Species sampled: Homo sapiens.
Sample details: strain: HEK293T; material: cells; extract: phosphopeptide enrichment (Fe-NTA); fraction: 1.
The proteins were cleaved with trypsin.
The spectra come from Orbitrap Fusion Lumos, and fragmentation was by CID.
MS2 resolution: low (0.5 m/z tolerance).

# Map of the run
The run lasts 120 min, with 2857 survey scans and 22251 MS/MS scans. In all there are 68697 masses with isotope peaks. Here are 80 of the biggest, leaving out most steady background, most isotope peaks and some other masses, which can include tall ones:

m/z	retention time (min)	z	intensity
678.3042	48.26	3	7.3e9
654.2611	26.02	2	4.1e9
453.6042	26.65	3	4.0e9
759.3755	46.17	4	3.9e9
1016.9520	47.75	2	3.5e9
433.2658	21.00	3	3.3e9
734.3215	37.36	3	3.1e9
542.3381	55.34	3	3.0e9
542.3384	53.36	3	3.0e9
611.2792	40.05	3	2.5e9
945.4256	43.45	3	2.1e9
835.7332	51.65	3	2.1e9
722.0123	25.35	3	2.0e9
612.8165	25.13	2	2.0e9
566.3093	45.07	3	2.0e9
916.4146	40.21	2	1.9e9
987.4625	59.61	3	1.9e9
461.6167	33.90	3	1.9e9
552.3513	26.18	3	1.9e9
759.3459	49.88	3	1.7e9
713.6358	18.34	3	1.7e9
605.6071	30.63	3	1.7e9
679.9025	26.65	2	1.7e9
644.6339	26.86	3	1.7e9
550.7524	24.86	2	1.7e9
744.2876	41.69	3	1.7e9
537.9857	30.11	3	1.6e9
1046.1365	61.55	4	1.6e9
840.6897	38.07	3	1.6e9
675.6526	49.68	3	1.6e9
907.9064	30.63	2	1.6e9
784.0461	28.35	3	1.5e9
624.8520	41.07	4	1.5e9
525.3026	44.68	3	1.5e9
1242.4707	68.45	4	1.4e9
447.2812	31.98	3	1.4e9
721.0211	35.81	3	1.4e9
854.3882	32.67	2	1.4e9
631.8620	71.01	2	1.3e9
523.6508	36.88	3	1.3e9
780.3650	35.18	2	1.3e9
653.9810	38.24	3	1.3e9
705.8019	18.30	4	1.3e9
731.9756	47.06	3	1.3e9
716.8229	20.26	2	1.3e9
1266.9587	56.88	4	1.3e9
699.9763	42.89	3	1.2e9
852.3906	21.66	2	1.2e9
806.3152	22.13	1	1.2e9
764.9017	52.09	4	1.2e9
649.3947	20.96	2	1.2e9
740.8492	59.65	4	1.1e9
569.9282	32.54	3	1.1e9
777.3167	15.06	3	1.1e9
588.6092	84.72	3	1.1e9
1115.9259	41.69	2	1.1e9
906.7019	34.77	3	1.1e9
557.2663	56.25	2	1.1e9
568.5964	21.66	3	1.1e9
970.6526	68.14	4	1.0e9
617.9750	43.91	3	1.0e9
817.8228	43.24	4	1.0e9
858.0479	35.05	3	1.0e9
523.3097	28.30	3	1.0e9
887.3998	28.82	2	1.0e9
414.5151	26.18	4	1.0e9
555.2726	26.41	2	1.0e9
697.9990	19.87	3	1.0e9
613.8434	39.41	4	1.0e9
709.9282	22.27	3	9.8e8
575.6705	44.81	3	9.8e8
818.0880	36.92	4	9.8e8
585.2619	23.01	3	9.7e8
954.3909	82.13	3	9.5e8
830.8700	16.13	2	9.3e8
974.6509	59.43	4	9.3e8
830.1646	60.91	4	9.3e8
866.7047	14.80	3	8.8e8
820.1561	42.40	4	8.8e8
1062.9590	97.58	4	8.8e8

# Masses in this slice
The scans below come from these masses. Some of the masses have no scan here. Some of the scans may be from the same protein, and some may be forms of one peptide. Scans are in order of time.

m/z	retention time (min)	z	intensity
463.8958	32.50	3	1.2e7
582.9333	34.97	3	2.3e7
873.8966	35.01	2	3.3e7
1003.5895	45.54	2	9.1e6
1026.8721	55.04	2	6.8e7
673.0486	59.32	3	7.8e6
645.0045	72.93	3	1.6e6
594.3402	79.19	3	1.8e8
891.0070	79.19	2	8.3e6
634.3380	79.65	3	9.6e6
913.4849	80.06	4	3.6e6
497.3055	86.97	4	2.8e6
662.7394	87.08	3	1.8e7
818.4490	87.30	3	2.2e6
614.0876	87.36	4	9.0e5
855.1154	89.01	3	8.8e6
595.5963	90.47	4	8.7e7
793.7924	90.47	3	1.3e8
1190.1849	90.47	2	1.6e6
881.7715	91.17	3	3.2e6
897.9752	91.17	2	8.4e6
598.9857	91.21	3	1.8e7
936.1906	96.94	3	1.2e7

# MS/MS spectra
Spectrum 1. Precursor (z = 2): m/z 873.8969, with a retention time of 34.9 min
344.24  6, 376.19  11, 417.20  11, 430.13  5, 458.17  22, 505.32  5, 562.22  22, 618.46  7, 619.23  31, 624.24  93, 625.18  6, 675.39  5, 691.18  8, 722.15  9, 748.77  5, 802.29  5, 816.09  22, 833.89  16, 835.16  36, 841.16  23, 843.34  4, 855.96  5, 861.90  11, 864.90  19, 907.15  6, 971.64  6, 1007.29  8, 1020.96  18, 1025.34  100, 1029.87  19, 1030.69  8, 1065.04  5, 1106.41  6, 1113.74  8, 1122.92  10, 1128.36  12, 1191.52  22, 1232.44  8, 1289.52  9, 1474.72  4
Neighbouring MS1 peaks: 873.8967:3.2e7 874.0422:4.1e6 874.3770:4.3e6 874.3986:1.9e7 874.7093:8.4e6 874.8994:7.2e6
Peak assignments: y3 (417.20) | y5 (619.23) | y9 (1025.34) | y11 (1289.52) | b1 (344.24) | b2 (458.17) | b4 (722.15) | b8 (1128.36) | y9-H2O (1007.29) | y11-H3PO4 (1191.52) | b4-H3PO4 (624.24) | b5-NH3 (802.29) | b10-H3PO4 (1232.44) | b12-H3PO4 (1474.72) | a2 (430.13) | precursor-H2O++ (864.90) | b4-H3PO4 M+1 (625.18)
Leading candidate: [TMT6plex]-NNPS[Phospho]PPPDSDLER, firm, 99%

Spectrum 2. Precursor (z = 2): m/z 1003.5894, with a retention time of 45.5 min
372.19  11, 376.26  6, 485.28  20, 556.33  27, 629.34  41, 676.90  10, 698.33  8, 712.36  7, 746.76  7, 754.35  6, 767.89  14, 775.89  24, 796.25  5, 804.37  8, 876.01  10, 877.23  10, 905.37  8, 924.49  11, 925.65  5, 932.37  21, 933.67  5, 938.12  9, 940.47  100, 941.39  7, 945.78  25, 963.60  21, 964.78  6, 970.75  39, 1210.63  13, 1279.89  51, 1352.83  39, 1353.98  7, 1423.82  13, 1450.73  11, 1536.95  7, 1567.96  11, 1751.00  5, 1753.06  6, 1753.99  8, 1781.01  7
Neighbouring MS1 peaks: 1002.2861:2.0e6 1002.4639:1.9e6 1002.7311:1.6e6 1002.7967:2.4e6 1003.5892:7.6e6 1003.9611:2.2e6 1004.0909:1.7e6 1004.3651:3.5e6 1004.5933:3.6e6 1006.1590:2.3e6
Peak assignments: y1 (376.26) | y3 (629.34) | y4 (796.25) | y8 (1450.73) | b2 (372.19) | b3 (485.28) | b4 (556.33) | b8 (1210.63) | y4-H3PO4 (698.33) | y8-H3PO4 (1352.83) | y8-H3PO4++ (676.90) | y9-H3PO4 (1423.82) | y9-H3PO4++ (712.36) | y10-H3PO4 (1536.95) | y11-H3PO4++ (804.37) | b9-H3PO4 (1279.89) | y8-H3PO4 M+1 (1353.98)
Leading candidate: [TMT6plex]-AALAPAK[TMT6plex]ES[Phospho]PRK[TMT6plex], firm, 99%

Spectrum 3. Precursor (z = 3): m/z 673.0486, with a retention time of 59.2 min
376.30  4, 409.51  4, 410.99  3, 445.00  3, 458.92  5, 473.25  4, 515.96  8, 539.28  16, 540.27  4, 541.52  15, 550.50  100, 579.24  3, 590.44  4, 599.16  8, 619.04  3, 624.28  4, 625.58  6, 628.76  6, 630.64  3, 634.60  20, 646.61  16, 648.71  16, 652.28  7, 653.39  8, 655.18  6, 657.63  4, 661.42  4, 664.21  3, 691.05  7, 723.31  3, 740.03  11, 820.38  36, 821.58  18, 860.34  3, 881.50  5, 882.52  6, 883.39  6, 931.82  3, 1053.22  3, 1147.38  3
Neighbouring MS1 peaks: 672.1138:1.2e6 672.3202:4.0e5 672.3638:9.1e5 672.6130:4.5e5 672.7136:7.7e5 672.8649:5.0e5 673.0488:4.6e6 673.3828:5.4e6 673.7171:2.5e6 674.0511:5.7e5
Peak assignments: y1 (376.30) | y2 (539.28) | y3 (652.28) | y4 (723.31) | y5 (820.38) | b4++ (458.92) | b5++ (515.96) | b9++ (740.03) | b6-H3PO4++ (550.50) | b8-H3PO4++ (634.60) | b9-H3PO4++ (691.05) | b6++ or b7-H3PO4++ (599.16) | y2 M+1 (540.27)
Leading candidate: [TMT6plex]-K[TMT6plex]ETVNS[Phospho]PAIYK[TMT6plex], firm, 99%

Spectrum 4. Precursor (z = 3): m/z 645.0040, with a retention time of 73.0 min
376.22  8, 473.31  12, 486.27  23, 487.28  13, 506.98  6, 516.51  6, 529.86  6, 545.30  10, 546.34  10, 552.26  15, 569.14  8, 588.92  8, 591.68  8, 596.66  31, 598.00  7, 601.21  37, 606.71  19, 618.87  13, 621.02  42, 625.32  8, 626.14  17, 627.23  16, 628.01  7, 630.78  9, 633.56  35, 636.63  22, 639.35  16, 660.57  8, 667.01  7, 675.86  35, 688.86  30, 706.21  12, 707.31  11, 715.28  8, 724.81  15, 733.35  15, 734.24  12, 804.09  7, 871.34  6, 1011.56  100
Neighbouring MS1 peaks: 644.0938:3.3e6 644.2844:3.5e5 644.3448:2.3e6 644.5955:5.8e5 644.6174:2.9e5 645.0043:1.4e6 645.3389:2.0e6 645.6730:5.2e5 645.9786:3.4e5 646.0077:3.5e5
Peak assignments: y4 (486.27) | y9++ (552.26) | y10++ (601.21) | b3 (545.30) | b5 (733.35) | b10++ (633.56) | b11++ (724.81) | y5-H3PO4 (569.14) | b8-H2O++ (506.98) | b11-H3PO4++ (675.86) | precursor-H2O+++ (639.35)
Leading candidate: [TMT6plex]-TVDSTPLSVHT[Phospho]PTLR, tentative, 45%; alternatively [TMT6plex]-TVDSTPLS[Phospho]VHTPTLR, tentative, 45%
The site of the modification is ambiguous.

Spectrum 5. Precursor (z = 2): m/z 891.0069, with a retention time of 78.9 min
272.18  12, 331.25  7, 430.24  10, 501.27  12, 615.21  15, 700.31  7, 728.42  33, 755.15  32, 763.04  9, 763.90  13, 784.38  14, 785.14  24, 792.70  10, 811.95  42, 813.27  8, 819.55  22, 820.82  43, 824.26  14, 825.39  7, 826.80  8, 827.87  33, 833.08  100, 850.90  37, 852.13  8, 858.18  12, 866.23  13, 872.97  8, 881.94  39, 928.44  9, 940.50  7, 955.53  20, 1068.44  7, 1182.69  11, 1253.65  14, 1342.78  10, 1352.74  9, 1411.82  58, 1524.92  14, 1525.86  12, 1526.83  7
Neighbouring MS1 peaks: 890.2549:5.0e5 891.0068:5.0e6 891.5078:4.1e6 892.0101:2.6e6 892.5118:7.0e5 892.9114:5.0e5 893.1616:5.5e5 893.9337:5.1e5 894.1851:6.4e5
Peak assignments: y2 (272.18) | y6 (940.50) | b1 (331.25) | b2 (430.24) | b3 (501.27) | b4 (615.21) | b5 (728.42) | b7 (928.44) | b9 (1342.78) | y7-H3PO4 (955.53) | y8-H3PO4 (1068.44) | y9-H3PO4 (1182.69) | y10-H3PO4 (1253.65) | y11-H3PO4 (1352.74) | b10-H3PO4 (1411.82) | b11-H3PO4++ (755.15) | a5 (700.31) | precursor-H2O++ (881.94)
Leading candidate: [TMT6plex]-TVANLLSGK[TMT6plex]S[Phospho]PR, firm, 99%

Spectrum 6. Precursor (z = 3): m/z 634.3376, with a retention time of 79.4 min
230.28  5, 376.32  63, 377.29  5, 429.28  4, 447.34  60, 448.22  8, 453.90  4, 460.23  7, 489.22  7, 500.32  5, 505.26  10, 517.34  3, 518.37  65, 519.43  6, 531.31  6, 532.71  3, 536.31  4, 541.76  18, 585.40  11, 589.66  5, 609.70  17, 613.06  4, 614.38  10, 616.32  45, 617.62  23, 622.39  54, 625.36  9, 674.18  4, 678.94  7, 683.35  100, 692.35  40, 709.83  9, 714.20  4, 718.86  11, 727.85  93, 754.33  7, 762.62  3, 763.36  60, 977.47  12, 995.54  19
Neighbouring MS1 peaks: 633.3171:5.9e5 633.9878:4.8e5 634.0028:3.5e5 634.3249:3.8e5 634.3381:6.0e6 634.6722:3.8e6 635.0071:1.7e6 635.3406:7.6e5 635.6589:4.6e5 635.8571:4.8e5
Peak assignments: y1 (376.32) | y2 (447.34) | y3 (518.37) | y7++ (453.90) | b3 (625.36) | b7 (995.54) | b8++ (541.76) | b9++ (585.40) | b11++ (692.35) | b12++ (727.85) | b13++ (763.36) | y2-H2O (429.28) | y3-H2O (500.32) | b4-H3PO4 (614.38) | b7-H2O (977.47) | b7-H2O++ (489.22) | b8-H2O++ (532.71) | b9-H3PO4++ (536.31) | b11-H2O++ (683.35) | b12-H3PO4++ (678.94) | b12-H2O++ (718.86) | b13-H2O++ (754.33) | y1 M+1 (377.29) | y2 M+1 (448.22) | y3 M+1 (519.43)
Leading candidate: [TMT6plex]-LDS[Phospho]SPSVSSTLAAK[TMT6plex], tentative, 50%; alternatively [TMT6plex]-LDSS[Phospho]PSVSSTLAAK[TMT6plex], speculative, 35%
The site of the modification is ambiguous.

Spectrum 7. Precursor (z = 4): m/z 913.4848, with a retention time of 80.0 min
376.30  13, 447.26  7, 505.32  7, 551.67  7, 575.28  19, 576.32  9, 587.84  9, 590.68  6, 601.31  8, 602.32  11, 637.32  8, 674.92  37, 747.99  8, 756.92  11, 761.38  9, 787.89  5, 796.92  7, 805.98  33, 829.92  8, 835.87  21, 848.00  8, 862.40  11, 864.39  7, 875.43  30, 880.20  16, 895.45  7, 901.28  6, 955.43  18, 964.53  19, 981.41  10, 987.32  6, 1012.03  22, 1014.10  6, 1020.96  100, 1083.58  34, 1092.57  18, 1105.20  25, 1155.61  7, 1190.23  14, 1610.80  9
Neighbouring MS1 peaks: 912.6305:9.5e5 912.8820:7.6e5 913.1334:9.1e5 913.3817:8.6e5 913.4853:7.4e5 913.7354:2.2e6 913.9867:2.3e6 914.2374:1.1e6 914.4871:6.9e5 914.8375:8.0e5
Peak assignments: y1 (376.30) | y2 (447.26) | y3 (575.28) | y5 (761.38) | y9++ (587.84) | y13 (1610.80) | y13++ (805.98) | b12++ (835.87) | b15++ (964.53) | b16++ (1020.96) | b18++ (1105.20) | b19++ (1155.61) | y15-H3PO4++ (864.39) | b15-H2O++ (955.43) | b16-H2O++ (1012.03) | b20-H3PO4++ (1190.23) | b10++ or y13-H3PO4++ (756.92) | y6 or y14++ (862.40) | y3 M+1 (576.32)
Leading candidate: [TMT6plex]-K[TMT6plex]QEGPATQVDSAVGTLPATS[Phospho]PQSTSVQAK[TMT6plex], fair, 80%; alternatively [TMT6plex]-K[TMT6plex]QEGPATQVDSAVGTLPATSPQS[Phospho]TSVQAK[TMT6plex], speculative, 10%
The site of the modification is ambiguous.

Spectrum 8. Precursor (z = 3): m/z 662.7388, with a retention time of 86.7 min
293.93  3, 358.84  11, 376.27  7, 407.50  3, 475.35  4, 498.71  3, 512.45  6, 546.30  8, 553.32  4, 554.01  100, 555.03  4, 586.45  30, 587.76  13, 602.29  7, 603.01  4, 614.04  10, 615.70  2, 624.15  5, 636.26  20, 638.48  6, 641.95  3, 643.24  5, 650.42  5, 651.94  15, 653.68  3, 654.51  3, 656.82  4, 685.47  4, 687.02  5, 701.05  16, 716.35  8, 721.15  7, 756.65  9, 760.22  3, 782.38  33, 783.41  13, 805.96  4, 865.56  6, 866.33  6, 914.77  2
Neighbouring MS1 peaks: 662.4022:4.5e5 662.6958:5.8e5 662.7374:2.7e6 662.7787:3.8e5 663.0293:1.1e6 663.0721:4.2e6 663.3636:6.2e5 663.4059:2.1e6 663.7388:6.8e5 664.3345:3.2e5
Peak assignments: y1 (376.27) | y3 (586.45) | y4 (685.47) | y5 (782.38) | y8++ (587.76) | y9++ (636.26) | b2 (716.35) | b2++ (358.84) | b5++ (512.45) | b10++ (805.96) | y6-H3PO4 (865.56) | b6-H3PO4++ (554.01) | b7-H3PO4++ (602.29) | y5 M+1 (783.41)
Leading candidate: [TMT6plex]-K[TMT6plex]EPPLT[Phospho]PVPLK[TMT6plex], firm, 99%

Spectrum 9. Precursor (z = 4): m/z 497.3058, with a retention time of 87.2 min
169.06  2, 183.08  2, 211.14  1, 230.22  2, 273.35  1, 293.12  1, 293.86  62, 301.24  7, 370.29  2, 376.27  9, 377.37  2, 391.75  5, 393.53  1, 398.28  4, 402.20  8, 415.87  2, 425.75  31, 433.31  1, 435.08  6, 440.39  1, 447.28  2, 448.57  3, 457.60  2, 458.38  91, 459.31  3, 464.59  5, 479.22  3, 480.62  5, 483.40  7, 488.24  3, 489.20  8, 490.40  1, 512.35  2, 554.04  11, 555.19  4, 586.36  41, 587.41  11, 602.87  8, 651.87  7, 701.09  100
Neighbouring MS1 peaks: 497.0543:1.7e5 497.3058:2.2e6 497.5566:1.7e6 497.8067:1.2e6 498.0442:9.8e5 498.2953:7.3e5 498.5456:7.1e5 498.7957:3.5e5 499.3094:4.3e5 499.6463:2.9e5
Peak assignments: y1 (376.27) | y2 (489.20) | y3 (586.36) | y3++ (293.86) | y5++ (391.75) | b8++ (701.09) | b6-H3PO4++ (554.04) | y1 M+1 (377.37) | y2 M+1 (490.40)
Leading candidate: [TMT6plex]-K[TMT6plex]EPPLT[Phospho]PVPLK[TMT6plex], firm, 99%

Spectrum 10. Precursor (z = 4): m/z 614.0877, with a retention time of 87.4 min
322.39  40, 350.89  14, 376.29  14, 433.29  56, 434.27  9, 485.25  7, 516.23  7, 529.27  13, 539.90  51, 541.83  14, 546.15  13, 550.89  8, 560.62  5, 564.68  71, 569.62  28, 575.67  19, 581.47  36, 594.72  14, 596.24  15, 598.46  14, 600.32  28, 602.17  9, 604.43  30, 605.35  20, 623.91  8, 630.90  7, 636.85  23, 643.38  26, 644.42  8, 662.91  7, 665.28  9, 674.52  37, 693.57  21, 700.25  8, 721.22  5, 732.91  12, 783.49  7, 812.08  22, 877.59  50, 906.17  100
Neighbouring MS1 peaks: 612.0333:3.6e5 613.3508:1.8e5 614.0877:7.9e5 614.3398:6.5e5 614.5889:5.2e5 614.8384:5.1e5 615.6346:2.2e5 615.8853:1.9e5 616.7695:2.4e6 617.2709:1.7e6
Peak assignments: y1 (376.29) | y2 (433.29) | y3 (546.15) | y4 (643.38) | y4++ (322.39) | y5 (700.25) | y5++ (350.89) | y9++ (560.62) | y10++ (604.43) | b4 (721.22) | b5++ (539.90) | b7++ (623.91) | b10++ (783.49) | b11++ (812.08) | b12++ (877.59) | b13++ (906.17) | y3-NH3 (529.27) | y11-H2O++ (630.90) | y2 M+1 (434.27) | y4 M+1 (644.42)
Leading candidate: [TMT6plex]-S[Phospho]PQVK[TMT6plex]PASTMGMGPLGK[TMT6plex], good, 95%

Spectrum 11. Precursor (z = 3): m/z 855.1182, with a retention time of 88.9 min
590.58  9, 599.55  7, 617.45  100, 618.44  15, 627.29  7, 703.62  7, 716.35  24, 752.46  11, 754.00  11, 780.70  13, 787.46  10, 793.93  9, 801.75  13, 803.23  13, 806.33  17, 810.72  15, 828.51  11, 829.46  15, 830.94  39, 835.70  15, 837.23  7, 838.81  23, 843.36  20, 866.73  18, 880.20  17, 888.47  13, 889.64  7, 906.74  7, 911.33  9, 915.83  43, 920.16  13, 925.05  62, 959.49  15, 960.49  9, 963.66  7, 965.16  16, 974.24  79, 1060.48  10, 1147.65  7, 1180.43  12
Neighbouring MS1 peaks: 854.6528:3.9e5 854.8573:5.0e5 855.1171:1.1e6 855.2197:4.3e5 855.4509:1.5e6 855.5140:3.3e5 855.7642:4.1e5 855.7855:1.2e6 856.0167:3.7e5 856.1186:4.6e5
Peak assignments: y4 (617.45) | y5 (716.35) | y6 (787.46) | y7 (888.47) | y8 (959.49) | y9 (1060.48) | y10++ (599.55) | y16++ (920.16) | b9 (1180.43) | b12++ (752.46) | b14++ (838.81) | b17++ (974.24) | b5-H3PO4 (627.29) | b12-H3PO4++ (703.62) | b13-H3PO4++ (754.00) | b13-H2O++ (793.93) | b14-H2O++ (829.46) | b16-H2O++ or b16-NH3++ (915.83) | y4 M+1 (618.44) | y7 M+1 (889.64) | y8 M+1 (960.49)
Leading candidate: [TMT6plex]-SIGAS[Phospho]PNPFSVHTATAVPSGK[TMT6plex], tentative, 60%; alternatively [TMT6plex]-S[Phospho]IGASPNPFSVHTATAVPSGK[TMT6plex], speculative, 20%; alternatively [TMT6plex]-SIGASPNPFS[Phospho]VHTATAVPSGK[TMT6plex], speculative, 5%
The site of the modification is ambiguous.

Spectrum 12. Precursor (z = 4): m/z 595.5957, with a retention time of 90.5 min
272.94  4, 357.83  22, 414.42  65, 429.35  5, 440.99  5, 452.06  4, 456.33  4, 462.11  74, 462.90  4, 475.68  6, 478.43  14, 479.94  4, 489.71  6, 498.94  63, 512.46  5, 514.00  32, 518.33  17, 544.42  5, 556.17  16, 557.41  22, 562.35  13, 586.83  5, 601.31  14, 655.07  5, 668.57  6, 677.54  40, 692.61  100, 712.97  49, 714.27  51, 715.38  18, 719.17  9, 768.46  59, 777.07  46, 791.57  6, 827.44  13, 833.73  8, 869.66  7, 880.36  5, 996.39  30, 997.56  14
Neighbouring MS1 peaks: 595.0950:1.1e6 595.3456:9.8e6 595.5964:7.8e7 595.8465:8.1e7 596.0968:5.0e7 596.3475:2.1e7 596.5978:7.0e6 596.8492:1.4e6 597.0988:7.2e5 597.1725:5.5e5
Peak assignments: y3 (544.42) | y7 (996.39) | y7++ (498.94) | y8++ (677.54) | y8+++ (452.06) | y9++ (712.97) | y9+++ (475.68) | y10++ (777.07) | y10+++ (518.33) | y11++ (833.73) | y11+++ (556.17) | b4 (601.31) | b5 (714.27) | b5++ (357.83) | b6 (827.44) | b6++ (414.42) | b7++ (478.43) | b8++ (514.00) | b9++ (692.61) | b11++ (791.57) | y2-H2O (429.35) | b13-H3PO4++ (869.66) | b5 M+1 (715.38) | y7 M+1 (997.56)
Leading candidate: [TMT6plex]-SLGNILQAK[TMT6plex]PTSS[Phospho]PAK[TMT6plex], fair, 80%; alternatively [TMT6plex]-SLGNILQAK[TMT6plex]PTS[Phospho]SPAK[TMT6plex], speculative, 15%
The site of the modification is ambiguous.

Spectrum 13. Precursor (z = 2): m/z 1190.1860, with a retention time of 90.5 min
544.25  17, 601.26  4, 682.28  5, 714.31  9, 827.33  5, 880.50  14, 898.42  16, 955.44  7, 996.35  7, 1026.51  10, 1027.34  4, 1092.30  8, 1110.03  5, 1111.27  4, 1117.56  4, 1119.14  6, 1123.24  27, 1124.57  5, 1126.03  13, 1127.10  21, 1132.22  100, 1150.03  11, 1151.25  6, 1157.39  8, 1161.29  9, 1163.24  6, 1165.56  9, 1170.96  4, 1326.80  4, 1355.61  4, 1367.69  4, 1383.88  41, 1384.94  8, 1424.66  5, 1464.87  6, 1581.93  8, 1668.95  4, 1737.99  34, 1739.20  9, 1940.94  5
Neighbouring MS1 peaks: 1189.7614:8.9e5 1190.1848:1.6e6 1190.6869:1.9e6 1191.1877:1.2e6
Peak assignments: y3 (544.25) | y7 (996.35) | y9 (1424.66) | b4 (601.26) | b5 (714.31) | b6 (827.33) | b7 (955.44) | b8 (1026.51) | b9 (1383.88) | b11 (1581.93) | b12 (1668.95) | y7-H3PO4 (898.42) | y9-H3PO4 (1326.80) | b13-H3PO4 (1737.99) | b8 M+1 (1027.34) | b9 M+1 (1384.94)
Leading candidate: [TMT6plex]-SLGNILQAK[TMT6plex]PTSS[Phospho]PAK[TMT6plex], firm, 98%

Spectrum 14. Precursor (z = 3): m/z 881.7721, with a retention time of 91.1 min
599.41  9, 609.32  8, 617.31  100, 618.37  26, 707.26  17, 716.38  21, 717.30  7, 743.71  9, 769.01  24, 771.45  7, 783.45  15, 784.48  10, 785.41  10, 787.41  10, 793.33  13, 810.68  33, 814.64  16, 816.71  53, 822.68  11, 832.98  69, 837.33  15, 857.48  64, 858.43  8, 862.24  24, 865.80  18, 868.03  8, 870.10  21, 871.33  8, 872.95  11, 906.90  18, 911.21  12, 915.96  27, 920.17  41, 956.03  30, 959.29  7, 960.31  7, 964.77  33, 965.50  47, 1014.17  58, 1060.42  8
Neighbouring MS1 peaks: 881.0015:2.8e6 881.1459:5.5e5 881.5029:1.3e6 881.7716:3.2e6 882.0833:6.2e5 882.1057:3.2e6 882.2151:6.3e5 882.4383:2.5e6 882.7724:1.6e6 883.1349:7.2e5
Peak assignments: y4 (617.31) | y5 (716.38) | y6 (787.41) | y14++ (814.64) | y16++ (920.17) | b16++ (964.77) | b17++ (1014.17) | b5-H3PO4 (707.26) | b12-H2O++ (783.45) | y10++ or y4-H2O (599.41) | y4 M+1 (618.37) | y5 M+1 (717.30)
Leading candidate: [TMT6plex]-S[Phospho]IGAS[Phospho]PNPFSVHTATAVPSGK[TMT6plex], fair, 75%; alternatively [TMT6plex]-SIGAS[Phospho]PNPFS[Phospho]VHTATAVPSGK[TMT6plex], speculative, 5%
The site of the modification is ambiguous.

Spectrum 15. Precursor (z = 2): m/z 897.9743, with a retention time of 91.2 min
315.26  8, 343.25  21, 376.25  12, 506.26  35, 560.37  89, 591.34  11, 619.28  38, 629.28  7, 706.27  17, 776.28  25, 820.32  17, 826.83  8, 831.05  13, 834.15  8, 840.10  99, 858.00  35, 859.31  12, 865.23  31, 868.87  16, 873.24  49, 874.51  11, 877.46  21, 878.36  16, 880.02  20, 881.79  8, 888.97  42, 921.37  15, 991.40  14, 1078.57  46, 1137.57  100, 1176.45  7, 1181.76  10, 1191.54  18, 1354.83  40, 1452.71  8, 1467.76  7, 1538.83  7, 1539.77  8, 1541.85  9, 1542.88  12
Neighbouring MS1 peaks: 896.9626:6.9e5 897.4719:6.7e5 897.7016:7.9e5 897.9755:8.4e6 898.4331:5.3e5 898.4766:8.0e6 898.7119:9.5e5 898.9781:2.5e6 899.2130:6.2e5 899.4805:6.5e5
Peak assignments: y1 (376.25) | y3 (560.37) | y5 (874.51) | y8 (1176.45) | y10 (1452.71) | b1 (343.25) | b2 (506.26) | b3 (619.28) | b4 (706.27) | b5 (820.32) | b6 (921.37) | y4-H3PO4 (629.28) | y5-H3PO4 (776.28) | y6-H3PO4 (877.46) | y7-H3PO4 (991.40) | y8-H3PO4 (1078.57) | y9-H3PO4 (1191.54) | y10-H3PO4 (1354.83) | b8-H3PO4 (1137.57) | a1 (315.26) | a3 (591.34) | precursor-H2O++ (888.97) | y6-H3PO4 M+1 (878.36)
Leading candidate: [TMT6plex]-IYISNTFS[Phospho]PSK[TMT6plex], firm, 99%

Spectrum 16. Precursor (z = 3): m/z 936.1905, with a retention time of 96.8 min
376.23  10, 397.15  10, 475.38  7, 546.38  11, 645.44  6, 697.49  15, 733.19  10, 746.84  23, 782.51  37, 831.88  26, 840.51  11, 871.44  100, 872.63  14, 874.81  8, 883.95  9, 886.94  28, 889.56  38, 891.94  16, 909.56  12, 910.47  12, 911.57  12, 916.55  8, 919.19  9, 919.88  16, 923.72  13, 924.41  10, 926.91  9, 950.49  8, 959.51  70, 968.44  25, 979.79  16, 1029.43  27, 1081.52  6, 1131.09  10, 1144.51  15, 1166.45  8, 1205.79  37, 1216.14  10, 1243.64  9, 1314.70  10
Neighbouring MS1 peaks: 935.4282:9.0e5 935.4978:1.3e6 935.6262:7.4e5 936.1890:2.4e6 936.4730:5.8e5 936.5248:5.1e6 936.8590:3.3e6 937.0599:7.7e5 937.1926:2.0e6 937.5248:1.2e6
Peak assignments: y1 (376.23) | y2 (475.38) | y3 (546.38) | y4 (645.44) | y6 (871.44) | y8 (1029.43) | y9 (1144.51) | y10 (1243.64) | y11 (1314.70) | y16++ (891.94) | y20++ (1205.79) | b1 (397.15) | b9++ (697.49) | b10++ (746.84) | b11++ (782.51) | b12++ (831.88) | b13++ (889.56) | b17++ (1081.52) | b18++ (1131.09) | b19++ (1166.45) | b20++ (1216.14) | b13-H3PO4++ (840.51) | b14-H3PO4++ (883.95) | b15-H3PO4++ (919.88) | b15-H2O++ (959.51) | b15++ or b16-H3PO4++ (968.44) | y6 M+1 (872.63)
Leading candidate: [TMT6plex]-S[Phospho]PSSK[TMT6plex]PSLAVAVDSAPEVAVK[TMT6plex], fair, 75%; alternatively [TMT6plex]-SPS[Phospho]SK[TMT6plex]PSLAVAVDSAPEVAVK[TMT6plex], speculative, 10%; alternatively [TMT6plex]-SPSS[Phospho]K[TMT6plex]PSLAVAVDSAPEVAVK[TMT6plex], speculative, 5%; alternatively [TMT6plex]-SPSSK[TMT6plex]PS[Phospho]LAVAVDSAPEVAVK[TMT6plex], speculative, 5%
The site of the modification is ambiguous.

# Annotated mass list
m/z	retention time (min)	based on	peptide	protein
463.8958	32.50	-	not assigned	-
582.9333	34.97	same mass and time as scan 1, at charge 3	[TMT6plex]-NNPS[Phospho]PPPDSDLER	EYA1 (or a close relative)
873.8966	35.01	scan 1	[TMT6plex]-NNPS[Phospho]PPPDSDLER	EYA1 (or a close relative)
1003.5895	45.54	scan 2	[TMT6plex]-AALAPAK[TMT6plex]ES[Phospho]PRK[TMT6plex]	TCOF1
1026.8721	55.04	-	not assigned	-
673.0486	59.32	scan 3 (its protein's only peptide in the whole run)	[TMT6plex]-K[TMT6plex]ETVNS[Phospho]PAIYK[TMT6plex]	UTP11 (rests on one peptide)
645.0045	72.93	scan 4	[TMT6plex]-TVDSTPLSVHT[Phospho]PTLR (site uncertain)	CDC42BPA
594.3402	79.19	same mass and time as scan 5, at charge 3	[TMT6plex]-TVANLLSGK[TMT6plex]S[Phospho]PR	TCOF1
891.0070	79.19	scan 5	[TMT6plex]-TVANLLSGK[TMT6plex]S[Phospho]PR	TCOF1
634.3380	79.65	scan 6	[TMT6plex]-LDS[Phospho]SPSVSSTLAAK[TMT6plex] (site uncertain)	TCOF1
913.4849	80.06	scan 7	[TMT6plex]-K[TMT6plex]QEGPATQVDSAVGTLPATS[Phospho]PQSTSVQAK[TMT6plex] (site uncertain)	a variant or close relative of TCOF1
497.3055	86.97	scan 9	[TMT6plex]-K[TMT6plex]EPPLT[Phospho]PVPLK[TMT6plex]	POLA1
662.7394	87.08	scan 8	[TMT6plex]-K[TMT6plex]EPPLT[Phospho]PVPLK[TMT6plex]	POLA1
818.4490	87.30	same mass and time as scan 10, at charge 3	[TMT6plex]-S[Phospho]PQVK[TMT6plex]PASTMGMGPLGK[TMT6plex]	TCOF1
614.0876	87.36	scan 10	[TMT6plex]-S[Phospho]PQVK[TMT6plex]PASTMGMGPLGK[TMT6plex]	TCOF1
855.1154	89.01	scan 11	[TMT6plex]-SIGAS[Phospho]PNPFSVHTATAVPSGK[TMT6plex] (site uncertain)	POLA1
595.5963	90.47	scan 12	[TMT6plex]-SLGNILQAK[TMT6plex]PTSS[Phospho]PAK[TMT6plex] (site uncertain)	TCOF1
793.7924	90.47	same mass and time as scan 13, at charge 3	[TMT6plex]-SLGNILQAK[TMT6plex]PTSS[Phospho]PAK[TMT6plex]	TCOF1
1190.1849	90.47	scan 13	[TMT6plex]-SLGNILQAK[TMT6plex]PTSS[Phospho]PAK[TMT6plex]	TCOF1
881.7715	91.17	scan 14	[TMT6plex]-S[Phospho]IGAS[Phospho]PNPFSVHTATAVPSGK[TMT6plex] (uncertain)	POLA1, if the peptide is right
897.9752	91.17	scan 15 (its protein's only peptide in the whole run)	[TMT6plex]-IYISNTFS[Phospho]PSK[TMT6plex]	SMARCD2 (rests on one peptide)
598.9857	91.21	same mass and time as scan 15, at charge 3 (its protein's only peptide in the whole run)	[TMT6plex]-IYISNTFS[Phospho]PSK[TMT6plex]	SMARCD2 (rests on one peptide)
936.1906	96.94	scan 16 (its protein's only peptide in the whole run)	[TMT6plex]-S[Phospho]PSSK[TMT6plex]PSLAVAVDSAPEVAVK[TMT6plex] (site uncertain)	CDC40 (rests on one peptide)

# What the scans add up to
- Scans 2, 5, 6, 7, 10, 12 and 13: 6 peptides of Treacle protein (TCOF1, Q13428) or of its close relatives.
- Scans 8, 9 and 11: 2 peptides of DNA polymerase alpha catalytic subunit (POLA1, P09884). These scans cover residues 186-206 and 214-224 of its 1462 residues. Scan 14 may belong here too.